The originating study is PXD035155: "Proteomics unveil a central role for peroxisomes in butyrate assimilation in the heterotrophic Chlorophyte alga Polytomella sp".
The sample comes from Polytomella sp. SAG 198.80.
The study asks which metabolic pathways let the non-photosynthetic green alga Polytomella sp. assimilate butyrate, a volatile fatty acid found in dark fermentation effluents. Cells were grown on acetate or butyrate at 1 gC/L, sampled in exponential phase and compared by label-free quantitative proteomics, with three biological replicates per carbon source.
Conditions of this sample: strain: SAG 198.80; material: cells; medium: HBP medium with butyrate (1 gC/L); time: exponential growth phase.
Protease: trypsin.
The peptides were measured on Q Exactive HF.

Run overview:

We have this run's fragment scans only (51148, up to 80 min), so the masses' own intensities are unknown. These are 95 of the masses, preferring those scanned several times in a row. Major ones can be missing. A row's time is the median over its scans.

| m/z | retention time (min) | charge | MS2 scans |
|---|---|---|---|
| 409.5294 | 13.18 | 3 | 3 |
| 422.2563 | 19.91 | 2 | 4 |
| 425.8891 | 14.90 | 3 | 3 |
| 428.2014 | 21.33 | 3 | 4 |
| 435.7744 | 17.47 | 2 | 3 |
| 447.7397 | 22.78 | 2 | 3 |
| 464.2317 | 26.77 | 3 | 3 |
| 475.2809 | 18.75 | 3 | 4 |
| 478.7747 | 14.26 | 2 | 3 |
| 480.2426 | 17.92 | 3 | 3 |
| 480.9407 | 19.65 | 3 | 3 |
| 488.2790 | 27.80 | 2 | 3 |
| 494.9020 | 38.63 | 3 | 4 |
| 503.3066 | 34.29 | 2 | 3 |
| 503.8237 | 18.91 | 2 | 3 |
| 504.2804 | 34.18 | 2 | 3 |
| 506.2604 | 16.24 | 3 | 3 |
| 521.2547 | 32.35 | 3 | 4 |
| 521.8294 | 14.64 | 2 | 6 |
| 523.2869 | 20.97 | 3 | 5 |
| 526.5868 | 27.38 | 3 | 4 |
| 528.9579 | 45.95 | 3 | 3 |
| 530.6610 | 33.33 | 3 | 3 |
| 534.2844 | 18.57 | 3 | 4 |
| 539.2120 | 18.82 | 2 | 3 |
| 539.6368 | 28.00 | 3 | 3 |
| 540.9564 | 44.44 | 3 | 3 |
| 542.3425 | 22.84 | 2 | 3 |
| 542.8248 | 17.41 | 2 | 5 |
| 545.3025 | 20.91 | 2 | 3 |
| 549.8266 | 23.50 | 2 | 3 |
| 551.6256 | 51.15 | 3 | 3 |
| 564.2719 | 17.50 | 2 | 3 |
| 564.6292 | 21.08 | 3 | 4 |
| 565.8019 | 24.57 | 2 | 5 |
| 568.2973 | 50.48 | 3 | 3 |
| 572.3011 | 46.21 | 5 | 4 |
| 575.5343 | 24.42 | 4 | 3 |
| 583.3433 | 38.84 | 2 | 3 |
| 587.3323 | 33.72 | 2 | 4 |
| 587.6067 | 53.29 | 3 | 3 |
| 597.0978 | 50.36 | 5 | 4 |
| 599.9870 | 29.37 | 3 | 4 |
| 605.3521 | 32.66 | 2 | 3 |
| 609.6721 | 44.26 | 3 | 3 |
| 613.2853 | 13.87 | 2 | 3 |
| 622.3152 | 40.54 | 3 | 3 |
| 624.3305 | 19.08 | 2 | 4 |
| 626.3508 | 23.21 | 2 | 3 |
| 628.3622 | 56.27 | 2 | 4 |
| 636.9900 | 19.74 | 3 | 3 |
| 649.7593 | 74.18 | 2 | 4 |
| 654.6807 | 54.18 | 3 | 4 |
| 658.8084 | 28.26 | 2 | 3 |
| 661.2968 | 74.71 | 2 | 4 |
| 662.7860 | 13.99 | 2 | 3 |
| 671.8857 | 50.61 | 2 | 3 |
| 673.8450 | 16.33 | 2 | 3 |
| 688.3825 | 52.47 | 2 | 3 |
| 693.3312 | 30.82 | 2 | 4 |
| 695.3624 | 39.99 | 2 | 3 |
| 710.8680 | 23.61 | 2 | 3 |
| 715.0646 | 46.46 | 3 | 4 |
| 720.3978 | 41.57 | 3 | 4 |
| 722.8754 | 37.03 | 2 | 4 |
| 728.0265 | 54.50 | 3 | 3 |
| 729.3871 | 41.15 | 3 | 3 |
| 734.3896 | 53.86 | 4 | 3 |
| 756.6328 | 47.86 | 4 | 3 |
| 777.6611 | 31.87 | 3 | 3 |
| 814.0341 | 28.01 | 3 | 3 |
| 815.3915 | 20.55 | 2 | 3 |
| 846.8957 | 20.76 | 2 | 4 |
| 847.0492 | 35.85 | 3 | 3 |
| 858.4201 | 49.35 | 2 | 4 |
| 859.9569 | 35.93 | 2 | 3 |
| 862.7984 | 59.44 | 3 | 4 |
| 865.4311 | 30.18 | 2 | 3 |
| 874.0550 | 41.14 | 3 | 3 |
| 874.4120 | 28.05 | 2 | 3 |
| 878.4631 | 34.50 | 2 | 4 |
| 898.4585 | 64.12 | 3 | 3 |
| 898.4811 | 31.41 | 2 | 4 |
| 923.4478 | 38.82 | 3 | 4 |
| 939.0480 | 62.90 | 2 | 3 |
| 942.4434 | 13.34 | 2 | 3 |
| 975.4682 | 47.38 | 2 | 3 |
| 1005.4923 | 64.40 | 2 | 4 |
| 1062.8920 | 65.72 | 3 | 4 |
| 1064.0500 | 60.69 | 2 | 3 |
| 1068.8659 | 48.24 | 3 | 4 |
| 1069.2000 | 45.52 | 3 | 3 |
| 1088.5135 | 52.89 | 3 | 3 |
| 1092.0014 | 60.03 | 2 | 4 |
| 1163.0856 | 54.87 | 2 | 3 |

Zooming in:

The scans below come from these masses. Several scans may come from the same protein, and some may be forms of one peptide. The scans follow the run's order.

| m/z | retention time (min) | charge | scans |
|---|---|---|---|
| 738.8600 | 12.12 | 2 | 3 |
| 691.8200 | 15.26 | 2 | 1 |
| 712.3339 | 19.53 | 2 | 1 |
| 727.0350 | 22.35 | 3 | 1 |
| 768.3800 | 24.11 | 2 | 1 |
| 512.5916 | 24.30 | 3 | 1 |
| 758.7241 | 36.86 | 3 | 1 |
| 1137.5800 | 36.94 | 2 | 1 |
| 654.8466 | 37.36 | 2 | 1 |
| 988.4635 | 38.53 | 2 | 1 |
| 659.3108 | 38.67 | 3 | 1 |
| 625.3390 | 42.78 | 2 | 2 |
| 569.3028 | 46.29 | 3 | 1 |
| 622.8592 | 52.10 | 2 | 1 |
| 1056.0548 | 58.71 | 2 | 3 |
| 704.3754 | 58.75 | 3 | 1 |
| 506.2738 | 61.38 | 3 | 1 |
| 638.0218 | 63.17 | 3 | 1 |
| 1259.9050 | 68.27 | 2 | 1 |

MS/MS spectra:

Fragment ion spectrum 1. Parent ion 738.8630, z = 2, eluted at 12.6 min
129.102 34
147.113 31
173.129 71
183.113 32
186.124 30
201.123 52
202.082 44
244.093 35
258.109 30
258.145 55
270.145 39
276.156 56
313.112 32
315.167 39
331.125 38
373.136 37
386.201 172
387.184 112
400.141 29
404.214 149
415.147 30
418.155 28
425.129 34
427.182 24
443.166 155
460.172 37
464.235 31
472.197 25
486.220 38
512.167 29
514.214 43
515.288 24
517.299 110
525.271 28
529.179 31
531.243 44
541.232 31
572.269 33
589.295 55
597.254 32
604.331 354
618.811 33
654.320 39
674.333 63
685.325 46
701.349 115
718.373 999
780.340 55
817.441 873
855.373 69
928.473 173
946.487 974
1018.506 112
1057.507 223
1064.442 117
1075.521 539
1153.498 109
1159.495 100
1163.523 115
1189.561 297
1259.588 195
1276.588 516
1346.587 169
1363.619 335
Match: LSSNEEVNSLQEK
Posterior probability: 0.99
Annotation:
- 129.10: y1-H2O
- 147.11: y1
- 173.13: a2
- 183.11: b2-H2O
- 201.12: b2
- 202.08: internal SN
- 244.09: internal NE
- 258.11: internal QE
- 258.15: y2-H2O
- 270.15: b3-H2O
- 276.16: y2
- 313.11: internal SNE-H2O
- 315.17: internal NSL
- 331.13: internal SNE
- 373.14: internal NEE
- 386.20: y3-H2O
- 387.18: y3-NH3
- 404.21: y3
- 418.16: internal SSNE
- 514.21: b5-NH3
- 517.30: y4
- 531.24: b5
- 604.33: y5
- 701.35: y6-NH3
- 718.37: y6
- 817.44: y7
- 855.37: b8-H2O
- 928.47: y8-H2O
- 946.49: y8
- 1057.51: y9-H2O
- 1075.52: y9
- 1189.56: y10
- 1259.59: y11-NH3
- 1276.59: y11
- 1363.62: y12

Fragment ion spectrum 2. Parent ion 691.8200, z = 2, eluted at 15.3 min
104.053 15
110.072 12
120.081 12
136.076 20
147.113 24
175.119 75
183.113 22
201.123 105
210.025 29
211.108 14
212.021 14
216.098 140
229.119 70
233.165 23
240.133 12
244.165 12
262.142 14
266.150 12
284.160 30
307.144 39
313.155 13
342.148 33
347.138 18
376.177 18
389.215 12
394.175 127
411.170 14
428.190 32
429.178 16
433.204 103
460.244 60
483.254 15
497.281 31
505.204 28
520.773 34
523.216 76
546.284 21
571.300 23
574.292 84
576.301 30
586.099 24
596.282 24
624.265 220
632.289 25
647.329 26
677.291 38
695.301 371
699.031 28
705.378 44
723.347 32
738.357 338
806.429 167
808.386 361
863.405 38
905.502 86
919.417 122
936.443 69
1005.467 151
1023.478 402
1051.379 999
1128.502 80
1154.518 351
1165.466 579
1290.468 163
Match: EVMSQLATESC[Carbamidomethyl]K
Posterior probability: 0.99
Annotation:
- 104.05: imm. M
- 147.11: y1
- 201.12: a2
- 211.11: b2-H2O
- 216.10: internal SQ
- 229.12: b2
- 307.14: y2
- 342.15: b3-H2O
- 347.14: internal MSQ
- 394.18: y3
- 429.18: b4-H2O
- 505.20: y4-H2O
- 523.22: y4
- 624.27: y5
- 677.29: y6-H2O
- 695.30: y6
- 808.39: y7
- 919.42: y8-NH3
- 936.44: y8
- 1005.47: y9-H2O
- 1023.48: y9
- 1154.52: y10

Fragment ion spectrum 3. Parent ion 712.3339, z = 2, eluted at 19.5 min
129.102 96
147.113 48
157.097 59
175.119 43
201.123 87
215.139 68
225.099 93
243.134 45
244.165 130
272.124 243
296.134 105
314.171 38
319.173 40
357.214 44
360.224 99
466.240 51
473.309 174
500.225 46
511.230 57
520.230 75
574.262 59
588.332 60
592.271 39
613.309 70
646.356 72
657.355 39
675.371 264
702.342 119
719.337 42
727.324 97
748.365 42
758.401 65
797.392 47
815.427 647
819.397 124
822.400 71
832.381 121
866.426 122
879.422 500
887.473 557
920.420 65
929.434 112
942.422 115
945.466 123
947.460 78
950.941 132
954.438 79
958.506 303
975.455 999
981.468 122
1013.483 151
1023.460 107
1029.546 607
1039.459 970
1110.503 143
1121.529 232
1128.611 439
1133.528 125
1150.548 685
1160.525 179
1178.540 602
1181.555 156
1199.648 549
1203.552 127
Match: GVDIC[Carbamidomethyl]GM[Oxidation]SDLGGVK
Posterior probability: 0.99
Annotation:
- 129.10: a2
- 147.11: y1
- 157.10: b2
- 272.12: b3
- 360.22: y4
- 473.31: y5
- 511.23: y10-H2O^2
- 520.23: y10^2
- 588.33: y6
- 657.36: y7-H2O
- 675.37: y7
- 758.40: y8-CH4SO
- 815.43: y9-CH4SO
- 822.40: y8
- 879.42: y9
- 975.46: y10-CH4SO
- 1039.46: y10

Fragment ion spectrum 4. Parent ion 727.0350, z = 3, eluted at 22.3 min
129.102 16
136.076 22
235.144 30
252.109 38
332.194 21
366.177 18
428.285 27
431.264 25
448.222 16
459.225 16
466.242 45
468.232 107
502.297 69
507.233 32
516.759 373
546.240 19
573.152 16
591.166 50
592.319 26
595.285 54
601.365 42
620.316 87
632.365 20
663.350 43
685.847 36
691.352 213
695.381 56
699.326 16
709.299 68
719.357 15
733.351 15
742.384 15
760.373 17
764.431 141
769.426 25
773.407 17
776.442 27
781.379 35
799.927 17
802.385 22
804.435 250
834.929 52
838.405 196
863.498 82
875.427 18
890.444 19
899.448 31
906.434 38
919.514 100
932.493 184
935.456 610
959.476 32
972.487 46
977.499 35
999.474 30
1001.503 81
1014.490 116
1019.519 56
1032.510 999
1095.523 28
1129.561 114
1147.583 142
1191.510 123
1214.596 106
Match: GGGPTHLAIQSQPPGSVEGSFR
Posterior probability: 0.99
Annotation:
- 459.23: y9-H2O^2
- 466.24: y4
- 468.23: y9^2
- 507.23: b6
- 516.76: y10^2
- 592.32: a7
- 595.29: y5
- 620.32: b7
- 691.35: b8
- 776.44: a9
- 781.38: y7
- 804.44: b9
- 838.41: y8
- 932.49: b10
- 935.46: y9
- 1014.49: y10-H2O
- 1019.52: b11
- 1032.51: y10
- 1147.58: b12

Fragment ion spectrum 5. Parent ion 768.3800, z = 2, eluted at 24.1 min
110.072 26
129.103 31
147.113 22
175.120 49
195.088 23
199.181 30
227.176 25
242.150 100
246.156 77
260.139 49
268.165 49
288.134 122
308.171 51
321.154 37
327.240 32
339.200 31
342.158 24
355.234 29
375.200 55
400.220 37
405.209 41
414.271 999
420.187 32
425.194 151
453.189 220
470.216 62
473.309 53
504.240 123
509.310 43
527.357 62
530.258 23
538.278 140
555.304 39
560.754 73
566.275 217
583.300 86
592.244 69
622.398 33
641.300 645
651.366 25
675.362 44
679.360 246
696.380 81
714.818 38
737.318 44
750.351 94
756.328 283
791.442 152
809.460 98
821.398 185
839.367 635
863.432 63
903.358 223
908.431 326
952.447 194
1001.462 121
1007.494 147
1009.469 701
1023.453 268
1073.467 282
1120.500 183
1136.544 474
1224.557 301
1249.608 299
Against scan 3, this peptide measures about 112.09 Da heavier. The peaks in common include that scan's y1, y5 and y7.
Match: KGVDIC[Carbamidomethyl]GMSDLGGVK
Posterior probability: 0.90
Annotation:
- 129.10: y1-H2O
- 147.11: y1
- 268.17: b3-NH3
- 400.22: b4
- 473.31: y5
- 675.36: y7
- 863.43: y9
- 1023.45: y10
- 1136.54: y11
Likely co-fragmented peptide: QFGHIILTTSQGIM[Oxidation]DHEEAR, charge 3, m/z 767.04; its peaks: y1 175.12, y2 246.16, y3 375.20, b4 470.22, y4 504.24, b5 583.30, y5 641.30, b6 696.38, y6 756.33, y7 903.36, y9 1073.47

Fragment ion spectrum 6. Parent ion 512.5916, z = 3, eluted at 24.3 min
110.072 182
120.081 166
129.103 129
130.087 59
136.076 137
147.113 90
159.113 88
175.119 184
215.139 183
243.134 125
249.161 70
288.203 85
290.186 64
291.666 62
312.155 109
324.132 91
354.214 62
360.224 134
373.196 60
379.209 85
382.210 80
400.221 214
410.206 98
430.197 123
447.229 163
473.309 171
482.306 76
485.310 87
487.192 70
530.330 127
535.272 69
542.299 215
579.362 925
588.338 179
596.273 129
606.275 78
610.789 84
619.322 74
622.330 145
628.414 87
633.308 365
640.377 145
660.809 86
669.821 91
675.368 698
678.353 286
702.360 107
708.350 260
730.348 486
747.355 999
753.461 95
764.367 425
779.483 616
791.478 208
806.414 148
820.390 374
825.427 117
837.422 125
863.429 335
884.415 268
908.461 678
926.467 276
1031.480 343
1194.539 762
The same neutral mass as scan 5, at another charge and at about the same time. Shared peaks include scan 5's b4, y1, y5, y7 and y9.
Match: KGVDIC[Carbamidomethyl]GMSDLGGVK
Posterior probability: 0.99
Annotation:
- 129.10: y1-H2O
- 130.09: y1-NH3
- 147.11: y1
- 360.22: y4
- 382.21: b4-H2O
- 400.22: b4
- 473.31: y5
- 588.34: y6
- 675.37: y7
- 702.36: a7
- 730.35: b7
- 806.41: y8
- 863.43: y9

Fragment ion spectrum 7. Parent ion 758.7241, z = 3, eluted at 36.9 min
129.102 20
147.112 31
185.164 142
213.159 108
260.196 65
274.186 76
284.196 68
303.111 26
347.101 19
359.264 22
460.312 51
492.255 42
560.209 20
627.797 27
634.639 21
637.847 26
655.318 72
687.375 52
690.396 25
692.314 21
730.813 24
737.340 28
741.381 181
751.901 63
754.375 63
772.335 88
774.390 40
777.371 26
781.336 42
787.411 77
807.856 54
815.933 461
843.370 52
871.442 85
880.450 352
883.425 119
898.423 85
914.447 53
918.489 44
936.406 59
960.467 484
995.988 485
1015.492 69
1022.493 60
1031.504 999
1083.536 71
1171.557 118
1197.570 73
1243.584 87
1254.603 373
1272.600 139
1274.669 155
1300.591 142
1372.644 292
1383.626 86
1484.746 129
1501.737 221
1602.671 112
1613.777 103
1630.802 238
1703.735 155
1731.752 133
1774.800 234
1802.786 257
Match: LVAAC[Carbamidomethyl]EGAEVAERVETETVIK
Posterior probability: 0.99
Annotation:
- 129.10: y1-H2O
- 147.11: y1
- 185.16: a2
- 213.16: b2
- 260.20: y2
- 284.20: b3
- 303.11: internal AAC[Carbamidomethyl]
- 347.10: internal C[Carbamidomethyl]EG
- 359.26: y3
- 460.31: y4
- 637.85: y11^2
- 687.38: y12^2
- 690.40: y6
- 751.90: y13^2
- 815.93: y15^2
- 871.44: y16-H2O^2
- 880.45: y16^2
- 960.47: y17^2
- 995.99: y18^2
- 1022.49: y19-H2O^2
- 1031.50: y19^2
Likely co-fragmented peptide: FLGNSLEVYPYGR, charge 2, m/z 757.88; its peaks: y4 492.26, y5 655.32, y7 883.43, y9 1083.54, y11 1254.60

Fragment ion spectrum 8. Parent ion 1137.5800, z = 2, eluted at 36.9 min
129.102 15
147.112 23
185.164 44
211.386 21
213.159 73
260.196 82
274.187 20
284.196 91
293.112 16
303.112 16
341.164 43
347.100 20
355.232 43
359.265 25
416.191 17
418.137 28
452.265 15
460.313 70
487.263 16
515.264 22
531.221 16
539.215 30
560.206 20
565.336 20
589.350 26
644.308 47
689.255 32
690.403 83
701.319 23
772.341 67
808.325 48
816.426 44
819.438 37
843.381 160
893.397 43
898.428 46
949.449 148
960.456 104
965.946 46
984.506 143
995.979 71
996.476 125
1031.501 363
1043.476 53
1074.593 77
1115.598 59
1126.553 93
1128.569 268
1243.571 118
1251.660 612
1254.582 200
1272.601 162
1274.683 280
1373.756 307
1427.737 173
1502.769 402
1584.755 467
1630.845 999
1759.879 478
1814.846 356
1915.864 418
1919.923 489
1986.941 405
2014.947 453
The same neutral mass as scan 7, in a different charge state and at about the same time. Recurring here: scan 7's y1, y2, y3, y4, y6, y17^2, y18^2 and y19^2.
Match: LVAAC[Carbamidomethyl]EGAEVAERVETETVIK
Posterior probability: 0.99
Annotation:
- 129.10: y1-H2O
- 147.11: y1
- 185.16: a2
- 213.16: b2
- 260.20: y2
- 284.20: b3
- 303.11: internal AAC[Carbamidomethyl]
- 347.10: internal C[Carbamidomethyl]EG
- 355.23: b4
- 359.27: y3
- 418.14: internal AC[Carbamidomethyl]EG
- 460.31: y4
- 487.26: a5
- 515.26: b5
- 589.35: y5
- 644.31: b6
- 690.40: y6
- 701.32: b7
- 819.44: y7
- 949.45: b18-H2O^2
- 960.46: y17^2
- 995.98: y18^2
- 996.48: y18^2 isotope
- 1031.50: y19^2
- 1074.59: y9
- 1128.57: parent-H2O^2
- 1274.68: y11
- 1373.76: y12
- 1502.77: y13
- 1584.76: b15
- 1630.85: y15
- 1759.88: y16
- 1814.85: b17
- 1915.86: b18
- 1919.92: y17
- 2014.95: b19

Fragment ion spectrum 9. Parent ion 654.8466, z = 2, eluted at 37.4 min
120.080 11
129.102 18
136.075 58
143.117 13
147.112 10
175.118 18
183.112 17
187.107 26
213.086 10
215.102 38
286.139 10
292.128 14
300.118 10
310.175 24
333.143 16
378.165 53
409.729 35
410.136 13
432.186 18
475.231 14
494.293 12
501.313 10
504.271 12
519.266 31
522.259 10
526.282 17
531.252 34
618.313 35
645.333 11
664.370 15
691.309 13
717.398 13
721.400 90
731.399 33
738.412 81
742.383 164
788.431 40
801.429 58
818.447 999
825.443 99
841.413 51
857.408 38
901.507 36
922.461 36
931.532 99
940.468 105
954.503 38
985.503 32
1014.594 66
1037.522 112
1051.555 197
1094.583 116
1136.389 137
Match: DVYLPGYNVIR
Posterior probability: 0.90
Annotation:
- 136.08: imm. Y
- 175.12: y1
- 187.11: a2
- 215.10: b2
- 378.17: b3
- 409.73: y7^2
- 432.19: internal PGYN
- 501.31: y4
- 531.25: internal PGYNV
- 664.37: y5
- 721.40: y6
- 801.43: y7-NH3
- 818.45: y7
- 931.53: y8

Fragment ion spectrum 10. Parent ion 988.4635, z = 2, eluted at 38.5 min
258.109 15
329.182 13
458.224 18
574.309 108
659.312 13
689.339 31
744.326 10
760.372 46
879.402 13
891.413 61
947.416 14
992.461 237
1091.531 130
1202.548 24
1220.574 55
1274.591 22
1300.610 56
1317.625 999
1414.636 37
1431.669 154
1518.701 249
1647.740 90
Match: SLQESNPEVTMADWVNR
Posterior probability: 0.99
Annotation:
- 258.11: internal QE
- 329.18: b3
- 458.22: b4
- 574.31: y4
- 689.34: y5
- 760.37: y6
- 879.40: y15-H2O^2
- 891.41: y7
- 992.46: y8
- 1091.53: y9
- 1220.57: y10
- 1300.61: y11-NH3
- 1317.63: y11
- 1414.64: y12-NH3
- 1431.67: y12
- 1518.70: y13
- 1647.74: y14

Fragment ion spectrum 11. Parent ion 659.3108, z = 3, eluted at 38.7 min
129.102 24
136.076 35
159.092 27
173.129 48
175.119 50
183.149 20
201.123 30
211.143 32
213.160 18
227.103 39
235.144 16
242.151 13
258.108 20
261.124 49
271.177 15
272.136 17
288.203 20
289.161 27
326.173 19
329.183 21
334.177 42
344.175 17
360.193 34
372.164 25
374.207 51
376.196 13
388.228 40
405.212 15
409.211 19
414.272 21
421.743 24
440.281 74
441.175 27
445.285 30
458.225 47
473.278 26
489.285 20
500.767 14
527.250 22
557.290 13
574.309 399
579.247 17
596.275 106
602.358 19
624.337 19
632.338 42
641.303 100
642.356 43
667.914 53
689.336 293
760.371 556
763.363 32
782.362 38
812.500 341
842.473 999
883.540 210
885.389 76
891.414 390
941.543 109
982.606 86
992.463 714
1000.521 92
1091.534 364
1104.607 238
Same neutral mass as scan 10, at another charge and at about the same time. The peaks in common include that scan's b3, b4, y4, y5, y6, y7, y8 and y9.
Match: SLQESNPEVTMADWVNR
Posterior probability: 0.99
Annotation:
- 159.09: imm. W
- 173.13: a2
- 175.12: y1
- 201.12: b2
- 227.10: internal PE
- 242.15: internal LQ
- 258.11: internal QE
- 272.14: y2-NH3
- 289.16: y2
- 326.17: internal PEV
- 329.18: b3
- 388.23: y3
- 458.23: b4
- 527.25: b5-H2O
- 557.29: y4-NH3
- 574.31: y4
- 689.34: y5
- 760.37: y6
- 885.39: b8
- 891.41: y7
- 992.46: y8
- 1091.53: y9

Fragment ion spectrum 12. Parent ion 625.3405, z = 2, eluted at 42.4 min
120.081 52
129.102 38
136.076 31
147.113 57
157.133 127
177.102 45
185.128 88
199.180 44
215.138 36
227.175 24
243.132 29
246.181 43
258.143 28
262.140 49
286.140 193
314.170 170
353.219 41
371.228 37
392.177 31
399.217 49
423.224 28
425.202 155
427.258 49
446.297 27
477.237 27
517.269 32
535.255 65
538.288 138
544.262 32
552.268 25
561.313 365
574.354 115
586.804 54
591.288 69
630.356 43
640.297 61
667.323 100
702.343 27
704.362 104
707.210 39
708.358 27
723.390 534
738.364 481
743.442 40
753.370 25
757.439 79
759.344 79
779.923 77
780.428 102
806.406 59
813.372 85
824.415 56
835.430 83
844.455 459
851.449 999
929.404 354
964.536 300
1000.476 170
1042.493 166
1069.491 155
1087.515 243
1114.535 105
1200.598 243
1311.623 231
Match: GDLIIAELYDK
Posterior probability: 0.99
Annotation:
- 129.10: y1-H2O
- 136.08: imm. Y
- 147.11: y1
- 258.14: a3
- 262.14: y2
- 286.14: b3
- 314.17: internal IAE
- 371.23: a4
- 399.22: b4
- 425.20: y3
- 477.24: internal AELY
- 538.29: y4
- 667.32: y5
- 738.36: y6
- 851.45: y7
- 964.54: y8

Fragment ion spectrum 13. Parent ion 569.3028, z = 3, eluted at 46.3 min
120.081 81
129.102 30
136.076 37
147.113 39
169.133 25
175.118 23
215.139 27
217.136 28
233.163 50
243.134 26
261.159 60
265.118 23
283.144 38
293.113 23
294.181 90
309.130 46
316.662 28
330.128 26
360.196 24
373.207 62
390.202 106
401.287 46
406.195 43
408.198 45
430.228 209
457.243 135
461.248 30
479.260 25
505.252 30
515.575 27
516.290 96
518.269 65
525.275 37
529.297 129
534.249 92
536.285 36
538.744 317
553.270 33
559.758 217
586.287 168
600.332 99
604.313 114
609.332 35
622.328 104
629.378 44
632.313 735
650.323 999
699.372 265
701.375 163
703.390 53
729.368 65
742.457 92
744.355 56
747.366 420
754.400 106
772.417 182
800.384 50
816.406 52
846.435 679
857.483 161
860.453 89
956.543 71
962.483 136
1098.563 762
Match: EIVHGNPLFLEYFK
Posterior probability: 0.99
Annotation:
- 120.08: imm. F
- 129.10: y1-H2O
- 136.08: imm. Y
- 147.11: y1
- 215.14: a2
- 233.16: internal LF-CO
- 243.13: b2
- 261.16: internal LF
- 265.12: internal EY-CO
- 293.11: internal EY
- 294.18: y2
- 309.13: internal HGN
- 316.66: b6-H2O^2
- 390.20: internal FLE
- 406.20: internal LEY
- 408.20: internal VHGN
- 457.24: y3
- 461.25: b4-H2O
- 479.26: b4
- 518.27: b5-H2O
- 536.29: b5
- 586.29: y4
- 622.33: a6
- 632.31: b6-H2O
- 650.32: b6
- 699.37: y5
- 729.37: b7-H2O
- 846.44: y6
- 860.45: b8

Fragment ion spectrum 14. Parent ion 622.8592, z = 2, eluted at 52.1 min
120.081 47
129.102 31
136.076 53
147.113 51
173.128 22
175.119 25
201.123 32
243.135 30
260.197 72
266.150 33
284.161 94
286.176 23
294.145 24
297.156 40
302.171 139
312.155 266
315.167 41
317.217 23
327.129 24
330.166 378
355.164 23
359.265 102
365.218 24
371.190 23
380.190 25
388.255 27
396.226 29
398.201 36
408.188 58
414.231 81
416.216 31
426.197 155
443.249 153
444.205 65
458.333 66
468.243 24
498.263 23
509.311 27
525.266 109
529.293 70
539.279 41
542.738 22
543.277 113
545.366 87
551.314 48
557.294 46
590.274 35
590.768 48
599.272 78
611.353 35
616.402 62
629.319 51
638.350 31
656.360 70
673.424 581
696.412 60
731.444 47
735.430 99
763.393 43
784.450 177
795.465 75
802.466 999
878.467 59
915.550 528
Match: [Acetyl]-SSLIEGASVVLK
Posterior probability: 0.99
Annotation:
- 129.10: y1-H2O
- 147.11: y1
- 173.13: internal SL-CO
- 201.12: internal SL
- 243.14: internal IE
- 260.20: y2
- 286.18: internal SVV
- 302.17: a3
- 312.16: b3-H2O
- 315.17: internal GASV
- 330.17: b3
- 359.27: y3
- 371.19: internal IEGA
- 443.25: b4
- 458.33: y4
- 545.37: y5
- 616.40: y6
- 629.32: b6
- 673.42: y7
- 784.45: y8-H2O
- 802.47: y8
- 915.55: y9

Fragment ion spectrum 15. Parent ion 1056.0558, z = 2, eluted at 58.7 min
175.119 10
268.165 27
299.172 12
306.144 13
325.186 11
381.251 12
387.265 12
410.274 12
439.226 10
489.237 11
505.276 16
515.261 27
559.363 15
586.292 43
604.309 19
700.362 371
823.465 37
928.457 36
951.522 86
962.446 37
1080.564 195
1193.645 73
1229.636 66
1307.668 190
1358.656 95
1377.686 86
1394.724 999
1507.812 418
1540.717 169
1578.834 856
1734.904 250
Match: FGTAGVAISNLEQYTTAVLR
Posterior probability: 0.99
Annotation:
- 175.12: y1
- 299.17: internal AGVA
- 306.14: b3
- 387.27: y3
- 515.26: b6-H2O
- 559.36: y5
- 586.29: b7-H2O
- 604.31: b7
- 823.47: y7
- 951.52: y8
- 1080.56: y9
- 1193.65: y10
- 1377.69: y12-NH3
- 1394.72: y12
- 1507.81: y13
- 1578.83: y14
- 1734.90: y16

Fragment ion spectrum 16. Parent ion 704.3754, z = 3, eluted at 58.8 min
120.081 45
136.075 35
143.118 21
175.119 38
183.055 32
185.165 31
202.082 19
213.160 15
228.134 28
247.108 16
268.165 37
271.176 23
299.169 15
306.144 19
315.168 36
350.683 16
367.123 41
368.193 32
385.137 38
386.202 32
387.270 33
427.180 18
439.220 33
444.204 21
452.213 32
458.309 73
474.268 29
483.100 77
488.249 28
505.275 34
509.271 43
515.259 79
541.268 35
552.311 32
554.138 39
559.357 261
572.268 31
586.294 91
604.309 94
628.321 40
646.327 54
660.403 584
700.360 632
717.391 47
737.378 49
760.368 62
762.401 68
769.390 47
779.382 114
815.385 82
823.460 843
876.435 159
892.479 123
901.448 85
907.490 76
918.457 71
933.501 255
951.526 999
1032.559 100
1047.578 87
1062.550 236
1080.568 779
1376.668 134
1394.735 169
Same neutral mass as scan 15, at another charge and at about the same time. Shared peaks include that scan's b7, y1, y3, y5, y7, y8, y9 and y12.
Match: FGTAGVAISNLEQYTTAVLR
Posterior probability: 0.99
Annotation:
- 120.08: imm. F
- 136.08: imm. Y
- 175.12: y1
- 185.17: internal VL-CO
- 202.08: internal SN
- 213.16: internal VL
- 228.13: internal NL
- 271.18: y2-NH3
- 299.17: internal AGVA
- 306.14: b3
- 315.17: internal ISN
- 386.20: internal AISN
- 387.27: y3
- 458.31: y4
- 515.26: b6-H2O
- 559.36: y5
- 586.29: b7-H2O
- 604.31: b7
- 660.40: y6
- 717.39: b8
- 823.46: y7
- 901.45: b10-NH3
- 918.46: b10
- 951.53: y8
- 1062.55: y9-H2O
- 1080.57: y9
- 1394.74: y12

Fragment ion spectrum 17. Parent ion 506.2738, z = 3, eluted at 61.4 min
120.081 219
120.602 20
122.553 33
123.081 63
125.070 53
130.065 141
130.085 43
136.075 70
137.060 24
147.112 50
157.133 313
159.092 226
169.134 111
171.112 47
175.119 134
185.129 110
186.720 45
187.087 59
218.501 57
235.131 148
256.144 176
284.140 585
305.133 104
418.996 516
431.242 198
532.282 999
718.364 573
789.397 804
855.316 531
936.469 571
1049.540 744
Match: AIPWIFAWTQQR
Posterior probability: 0.99
Annotation:
- 120.08: imm. F
- 157.13: a2
- 159.09: imm. W
- 175.12: y1
- 185.13: b2
- 256.14: internal PW-CO
- 284.14: internal PW
- 431.24: y3
- 532.28: y4
- 718.36: y5
- 789.40: y6
- 936.47: y7
- 1049.54: y8

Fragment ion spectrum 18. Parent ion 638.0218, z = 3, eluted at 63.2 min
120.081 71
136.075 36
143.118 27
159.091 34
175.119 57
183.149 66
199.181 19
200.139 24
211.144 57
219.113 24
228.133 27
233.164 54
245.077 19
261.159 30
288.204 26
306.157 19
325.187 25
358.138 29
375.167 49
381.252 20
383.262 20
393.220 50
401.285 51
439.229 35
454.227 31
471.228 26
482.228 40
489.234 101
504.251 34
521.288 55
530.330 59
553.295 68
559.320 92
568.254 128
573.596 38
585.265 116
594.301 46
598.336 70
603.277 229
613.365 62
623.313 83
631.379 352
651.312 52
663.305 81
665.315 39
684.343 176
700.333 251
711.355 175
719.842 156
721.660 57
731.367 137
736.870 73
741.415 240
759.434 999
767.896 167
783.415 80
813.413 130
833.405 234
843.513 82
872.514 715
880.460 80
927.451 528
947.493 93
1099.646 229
Match: NPYIDPINILQTEILR
Posterior probability: 0.99
Annotation:
- 136.08: imm. Y
- 175.12: y1
- 183.15: internal PI-CO
- 200.14: internal IN-CO
- 211.14: internal PI
- 228.13: internal IN
- 288.20: y2
- 325.19: internal PIN
- 358.14: b3-NH3
- 375.17: b3
- 401.29: y3
- 471.23: b4-NH3
- 489.23: internal PYID
- 530.33: y4
- 585.27: b5-H2O
- 603.28: b5
- 613.37: y5-H2O
- 631.38: y5
- 700.33: b6
- 741.42: y6-H2O
- 759.43: y6
- 813.41: b7
- 872.51: y7
- 927.45: b8
- 1099.65: y9

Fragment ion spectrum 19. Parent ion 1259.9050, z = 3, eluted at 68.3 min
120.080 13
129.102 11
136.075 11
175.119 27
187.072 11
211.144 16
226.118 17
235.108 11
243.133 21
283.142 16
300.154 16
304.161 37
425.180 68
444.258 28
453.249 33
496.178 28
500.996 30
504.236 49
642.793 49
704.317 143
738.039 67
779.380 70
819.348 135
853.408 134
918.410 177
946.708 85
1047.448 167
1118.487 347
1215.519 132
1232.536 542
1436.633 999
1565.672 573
Match: YFNVSLETC[Carbamidomethyl]DGSLELLDAALEGFNAEVDEAAEER selected as M+1
Posterior probability: 0.90
Annotation:
- 120.08: imm. F
- 136.08: imm. Y
- 175.12: y1
- 187.07: internal DA
- 243.13: internal LE
- 283.14: a2
- 300.15: internal LDA
- 304.16: y2
- 425.18: b3
- 504.24: y4
- 704.32: y6
- 819.35: y7
- 853.41: b7
- 918.41: y8
- 1047.45: y9
- 1118.49: y10
- 1215.52: y11-NH3
- 1232.54: y11
- 1436.63: y13
- 1565.67: y14

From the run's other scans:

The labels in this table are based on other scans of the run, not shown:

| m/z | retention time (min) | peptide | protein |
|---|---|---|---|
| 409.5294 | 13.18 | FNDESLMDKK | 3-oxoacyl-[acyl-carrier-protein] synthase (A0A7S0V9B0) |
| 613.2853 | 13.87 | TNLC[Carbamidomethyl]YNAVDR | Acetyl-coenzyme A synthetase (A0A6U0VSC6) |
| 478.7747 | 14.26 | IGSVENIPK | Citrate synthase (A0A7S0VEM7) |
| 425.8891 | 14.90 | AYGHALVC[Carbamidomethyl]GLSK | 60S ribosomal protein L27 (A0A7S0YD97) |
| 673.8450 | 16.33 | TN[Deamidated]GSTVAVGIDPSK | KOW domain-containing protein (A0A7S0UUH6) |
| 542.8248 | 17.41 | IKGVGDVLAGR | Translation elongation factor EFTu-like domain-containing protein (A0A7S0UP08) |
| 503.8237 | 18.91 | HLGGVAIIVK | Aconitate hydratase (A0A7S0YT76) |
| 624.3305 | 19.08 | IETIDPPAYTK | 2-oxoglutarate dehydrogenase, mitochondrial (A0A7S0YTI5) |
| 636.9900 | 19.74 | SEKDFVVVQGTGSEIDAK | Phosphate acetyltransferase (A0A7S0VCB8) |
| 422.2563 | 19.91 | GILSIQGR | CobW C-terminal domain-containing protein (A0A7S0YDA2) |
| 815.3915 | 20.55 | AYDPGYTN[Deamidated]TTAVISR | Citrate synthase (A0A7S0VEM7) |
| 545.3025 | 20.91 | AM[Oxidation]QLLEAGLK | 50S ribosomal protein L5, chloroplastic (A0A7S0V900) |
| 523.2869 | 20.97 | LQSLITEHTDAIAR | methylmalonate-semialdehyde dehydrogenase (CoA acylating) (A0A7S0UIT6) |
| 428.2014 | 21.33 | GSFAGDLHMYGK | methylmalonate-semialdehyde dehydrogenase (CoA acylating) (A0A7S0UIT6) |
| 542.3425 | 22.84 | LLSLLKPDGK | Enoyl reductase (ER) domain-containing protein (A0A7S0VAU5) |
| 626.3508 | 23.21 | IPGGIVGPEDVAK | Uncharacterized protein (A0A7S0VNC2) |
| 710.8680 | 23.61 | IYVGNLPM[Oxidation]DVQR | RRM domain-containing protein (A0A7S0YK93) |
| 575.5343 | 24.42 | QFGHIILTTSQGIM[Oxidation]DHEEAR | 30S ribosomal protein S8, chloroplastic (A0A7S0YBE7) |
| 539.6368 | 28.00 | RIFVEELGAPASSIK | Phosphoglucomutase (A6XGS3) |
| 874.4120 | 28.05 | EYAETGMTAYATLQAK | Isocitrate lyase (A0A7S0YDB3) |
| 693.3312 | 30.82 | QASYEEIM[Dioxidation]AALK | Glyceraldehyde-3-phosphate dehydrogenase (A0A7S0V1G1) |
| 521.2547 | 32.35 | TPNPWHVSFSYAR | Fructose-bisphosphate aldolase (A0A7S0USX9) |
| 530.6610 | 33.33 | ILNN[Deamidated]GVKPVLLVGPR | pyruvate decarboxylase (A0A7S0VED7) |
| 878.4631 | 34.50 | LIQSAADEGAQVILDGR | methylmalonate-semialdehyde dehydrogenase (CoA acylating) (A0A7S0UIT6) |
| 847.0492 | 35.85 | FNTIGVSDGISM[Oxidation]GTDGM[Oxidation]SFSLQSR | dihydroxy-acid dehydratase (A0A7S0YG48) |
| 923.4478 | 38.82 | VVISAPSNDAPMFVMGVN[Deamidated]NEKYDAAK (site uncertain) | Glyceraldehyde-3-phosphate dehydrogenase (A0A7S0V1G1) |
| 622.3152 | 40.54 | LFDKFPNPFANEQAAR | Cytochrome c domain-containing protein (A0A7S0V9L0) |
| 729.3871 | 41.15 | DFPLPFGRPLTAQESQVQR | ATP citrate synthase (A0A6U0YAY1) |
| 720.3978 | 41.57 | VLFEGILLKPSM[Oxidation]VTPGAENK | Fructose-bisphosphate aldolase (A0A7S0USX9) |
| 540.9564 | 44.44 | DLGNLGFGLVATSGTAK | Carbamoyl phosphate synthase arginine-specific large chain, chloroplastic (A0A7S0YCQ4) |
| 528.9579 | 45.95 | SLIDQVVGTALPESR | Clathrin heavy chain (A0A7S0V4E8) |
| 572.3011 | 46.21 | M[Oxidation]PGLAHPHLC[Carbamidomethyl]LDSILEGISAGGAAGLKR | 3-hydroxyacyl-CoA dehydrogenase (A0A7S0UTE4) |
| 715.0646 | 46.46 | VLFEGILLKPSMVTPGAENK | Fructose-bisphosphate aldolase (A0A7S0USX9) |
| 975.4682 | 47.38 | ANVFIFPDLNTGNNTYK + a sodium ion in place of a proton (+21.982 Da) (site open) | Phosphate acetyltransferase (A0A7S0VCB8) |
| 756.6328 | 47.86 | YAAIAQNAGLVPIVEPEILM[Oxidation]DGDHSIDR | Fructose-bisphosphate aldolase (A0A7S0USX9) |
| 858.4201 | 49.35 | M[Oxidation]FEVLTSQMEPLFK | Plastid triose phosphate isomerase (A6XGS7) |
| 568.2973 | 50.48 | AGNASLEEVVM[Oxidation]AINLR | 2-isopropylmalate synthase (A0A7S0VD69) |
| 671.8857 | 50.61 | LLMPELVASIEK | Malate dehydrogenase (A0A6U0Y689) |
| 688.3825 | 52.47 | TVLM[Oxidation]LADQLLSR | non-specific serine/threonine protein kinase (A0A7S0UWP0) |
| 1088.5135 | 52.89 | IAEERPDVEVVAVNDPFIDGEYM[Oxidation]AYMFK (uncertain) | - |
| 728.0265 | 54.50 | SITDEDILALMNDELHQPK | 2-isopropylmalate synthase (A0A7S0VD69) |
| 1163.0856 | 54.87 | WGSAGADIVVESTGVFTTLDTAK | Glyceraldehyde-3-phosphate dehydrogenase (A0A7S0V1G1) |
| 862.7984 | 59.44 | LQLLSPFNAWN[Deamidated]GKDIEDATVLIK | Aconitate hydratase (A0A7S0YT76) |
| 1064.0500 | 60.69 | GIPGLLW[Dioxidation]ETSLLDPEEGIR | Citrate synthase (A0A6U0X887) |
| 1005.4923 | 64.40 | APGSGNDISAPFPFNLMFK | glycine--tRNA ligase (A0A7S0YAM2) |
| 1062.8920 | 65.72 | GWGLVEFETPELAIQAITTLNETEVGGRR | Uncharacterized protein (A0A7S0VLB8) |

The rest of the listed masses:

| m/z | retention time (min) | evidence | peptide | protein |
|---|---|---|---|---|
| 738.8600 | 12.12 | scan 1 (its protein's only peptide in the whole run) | LSSNEEVNSLQEK | Uncharacterized protein (A0A7S0UPD2) (rests on one peptide) |
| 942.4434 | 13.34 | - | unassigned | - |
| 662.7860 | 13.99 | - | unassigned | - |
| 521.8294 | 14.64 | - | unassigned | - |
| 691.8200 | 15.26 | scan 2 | EVMSQLATESC[Carbamidomethyl]K | Phosphoenolpyruvate carboxylase (A0A7S0V6Q7) |
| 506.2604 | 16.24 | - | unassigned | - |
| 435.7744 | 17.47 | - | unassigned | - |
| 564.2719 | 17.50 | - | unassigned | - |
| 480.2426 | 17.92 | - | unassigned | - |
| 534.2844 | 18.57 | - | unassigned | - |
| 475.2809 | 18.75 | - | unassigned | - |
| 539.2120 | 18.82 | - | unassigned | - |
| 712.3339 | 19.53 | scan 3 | GVDIC[Carbamidomethyl]GM[Oxidation]SDLGGVK | Uncharacterized protein (A0A7S0UNC4) |
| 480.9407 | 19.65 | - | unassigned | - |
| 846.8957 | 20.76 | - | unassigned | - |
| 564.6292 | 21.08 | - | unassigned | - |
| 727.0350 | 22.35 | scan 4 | GGGPTHLAIQSQPPGSVEGSFR | Phosphoenolpyruvate carboxylase (A0A7S0V6Q7) |
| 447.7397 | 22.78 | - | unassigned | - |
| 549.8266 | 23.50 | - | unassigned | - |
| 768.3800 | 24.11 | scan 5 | KGVDIC[Carbamidomethyl]GMSDLGGVK | Uncharacterized protein (A0A7S0UNC4) |
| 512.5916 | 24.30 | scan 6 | KGVDIC[Carbamidomethyl]GMSDLGGVK | Uncharacterized protein (A0A7S0UNC4) |
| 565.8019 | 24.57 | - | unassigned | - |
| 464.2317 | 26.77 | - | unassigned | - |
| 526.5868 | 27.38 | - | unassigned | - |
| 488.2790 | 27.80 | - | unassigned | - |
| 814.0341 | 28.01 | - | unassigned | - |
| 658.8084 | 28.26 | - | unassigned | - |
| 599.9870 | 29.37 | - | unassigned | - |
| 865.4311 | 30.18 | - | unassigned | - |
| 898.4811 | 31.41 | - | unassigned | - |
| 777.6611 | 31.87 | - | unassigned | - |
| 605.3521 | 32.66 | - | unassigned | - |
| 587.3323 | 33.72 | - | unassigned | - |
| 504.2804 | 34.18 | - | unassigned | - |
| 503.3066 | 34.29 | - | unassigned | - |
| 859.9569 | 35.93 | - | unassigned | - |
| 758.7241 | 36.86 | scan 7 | LVAAC[Carbamidomethyl]EGAEVAERVETETVIK | Uncharacterized protein (A0A7S0UNC4) |
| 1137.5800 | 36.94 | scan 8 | LVAAC[Carbamidomethyl]EGAEVAERVETETVIK | Uncharacterized protein (A0A7S0UNC4) |
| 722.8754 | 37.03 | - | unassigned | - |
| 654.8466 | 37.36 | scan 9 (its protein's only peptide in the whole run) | DVYLPGYNVIR | Uncharacterized protein (A0A7S0UQW3) (rests on one peptide) |
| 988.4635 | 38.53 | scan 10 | SLQESNPEVTMADWVNR | Uncharacterized protein (A0A7S0UNC4) |
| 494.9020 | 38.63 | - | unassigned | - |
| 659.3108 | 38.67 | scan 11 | SLQESNPEVTMADWVNR | Uncharacterized protein (A0A7S0UNC4) |
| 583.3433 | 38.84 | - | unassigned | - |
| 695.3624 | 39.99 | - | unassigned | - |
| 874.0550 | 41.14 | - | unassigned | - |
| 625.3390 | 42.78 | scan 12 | GDLIIAELYDK | Phosphoenolpyruvate carboxylase (A0A7S0V6Q7) |
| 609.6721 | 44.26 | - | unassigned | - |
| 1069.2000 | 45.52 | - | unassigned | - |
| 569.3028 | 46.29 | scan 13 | EIVHGNPLFLEYFK | Phosphoenolpyruvate carboxylase (A0A7S0V6Q7) |
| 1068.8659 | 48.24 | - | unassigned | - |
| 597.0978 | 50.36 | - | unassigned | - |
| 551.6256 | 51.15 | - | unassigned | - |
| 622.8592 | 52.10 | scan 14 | [Acetyl]-SSLIEGASVVLK | Sulphur transport domain-containing protein (A0A7S0VCB4) |
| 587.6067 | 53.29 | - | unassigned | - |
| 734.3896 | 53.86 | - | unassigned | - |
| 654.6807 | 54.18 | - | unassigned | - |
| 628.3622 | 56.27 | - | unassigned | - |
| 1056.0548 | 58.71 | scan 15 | FGTAGVAISNLEQYTTAVLR | Phosphoenolpyruvate carboxylase (A0A7S0V6Q7) |
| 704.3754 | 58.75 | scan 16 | FGTAGVAISNLEQYTTAVLR | Phosphoenolpyruvate carboxylase (A0A7S0V6Q7) |
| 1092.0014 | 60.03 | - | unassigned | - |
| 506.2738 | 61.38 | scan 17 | AIPWIFAWTQQR | Phosphoenolpyruvate carboxylase (A0A7S0V6Q7) |
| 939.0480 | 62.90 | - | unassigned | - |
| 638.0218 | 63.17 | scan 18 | NPYIDPINILQTEILR | Phosphoenolpyruvate carboxylase (A0A7S0V6Q7) |
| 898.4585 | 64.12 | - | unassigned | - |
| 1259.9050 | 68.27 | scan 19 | YFNVSLETC[Carbamidomethyl]DGSLELLDAALEGFNAEVDEAAEER selected as M+1 | Uncharacterized protein (A0A7S0UNC4) |
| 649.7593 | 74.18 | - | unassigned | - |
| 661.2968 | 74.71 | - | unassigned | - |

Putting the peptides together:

- Scans 2, 4, 12, 13, 15, 16, 17 and 18: 7 peptides of Phosphoenolpyruvate carboxylase (PPAR00522_LOCUS15599, A0A7S0V6Q7, Polytomella parva). These scans cover residues 149-170, 182-201, 217-228, 232-245, 276-287, 337-347 and 397-412 of its 442 residues.
- Scans 3, 5, 6, 7, 8, 10, 11 and 19: 5 peptides of Uncharacterized protein (PPAR00522_LOCUS3456, A0A7S0UNC4, Polytomella parva). These scans cover residues 17-65 and 93-130 of its 184 residues.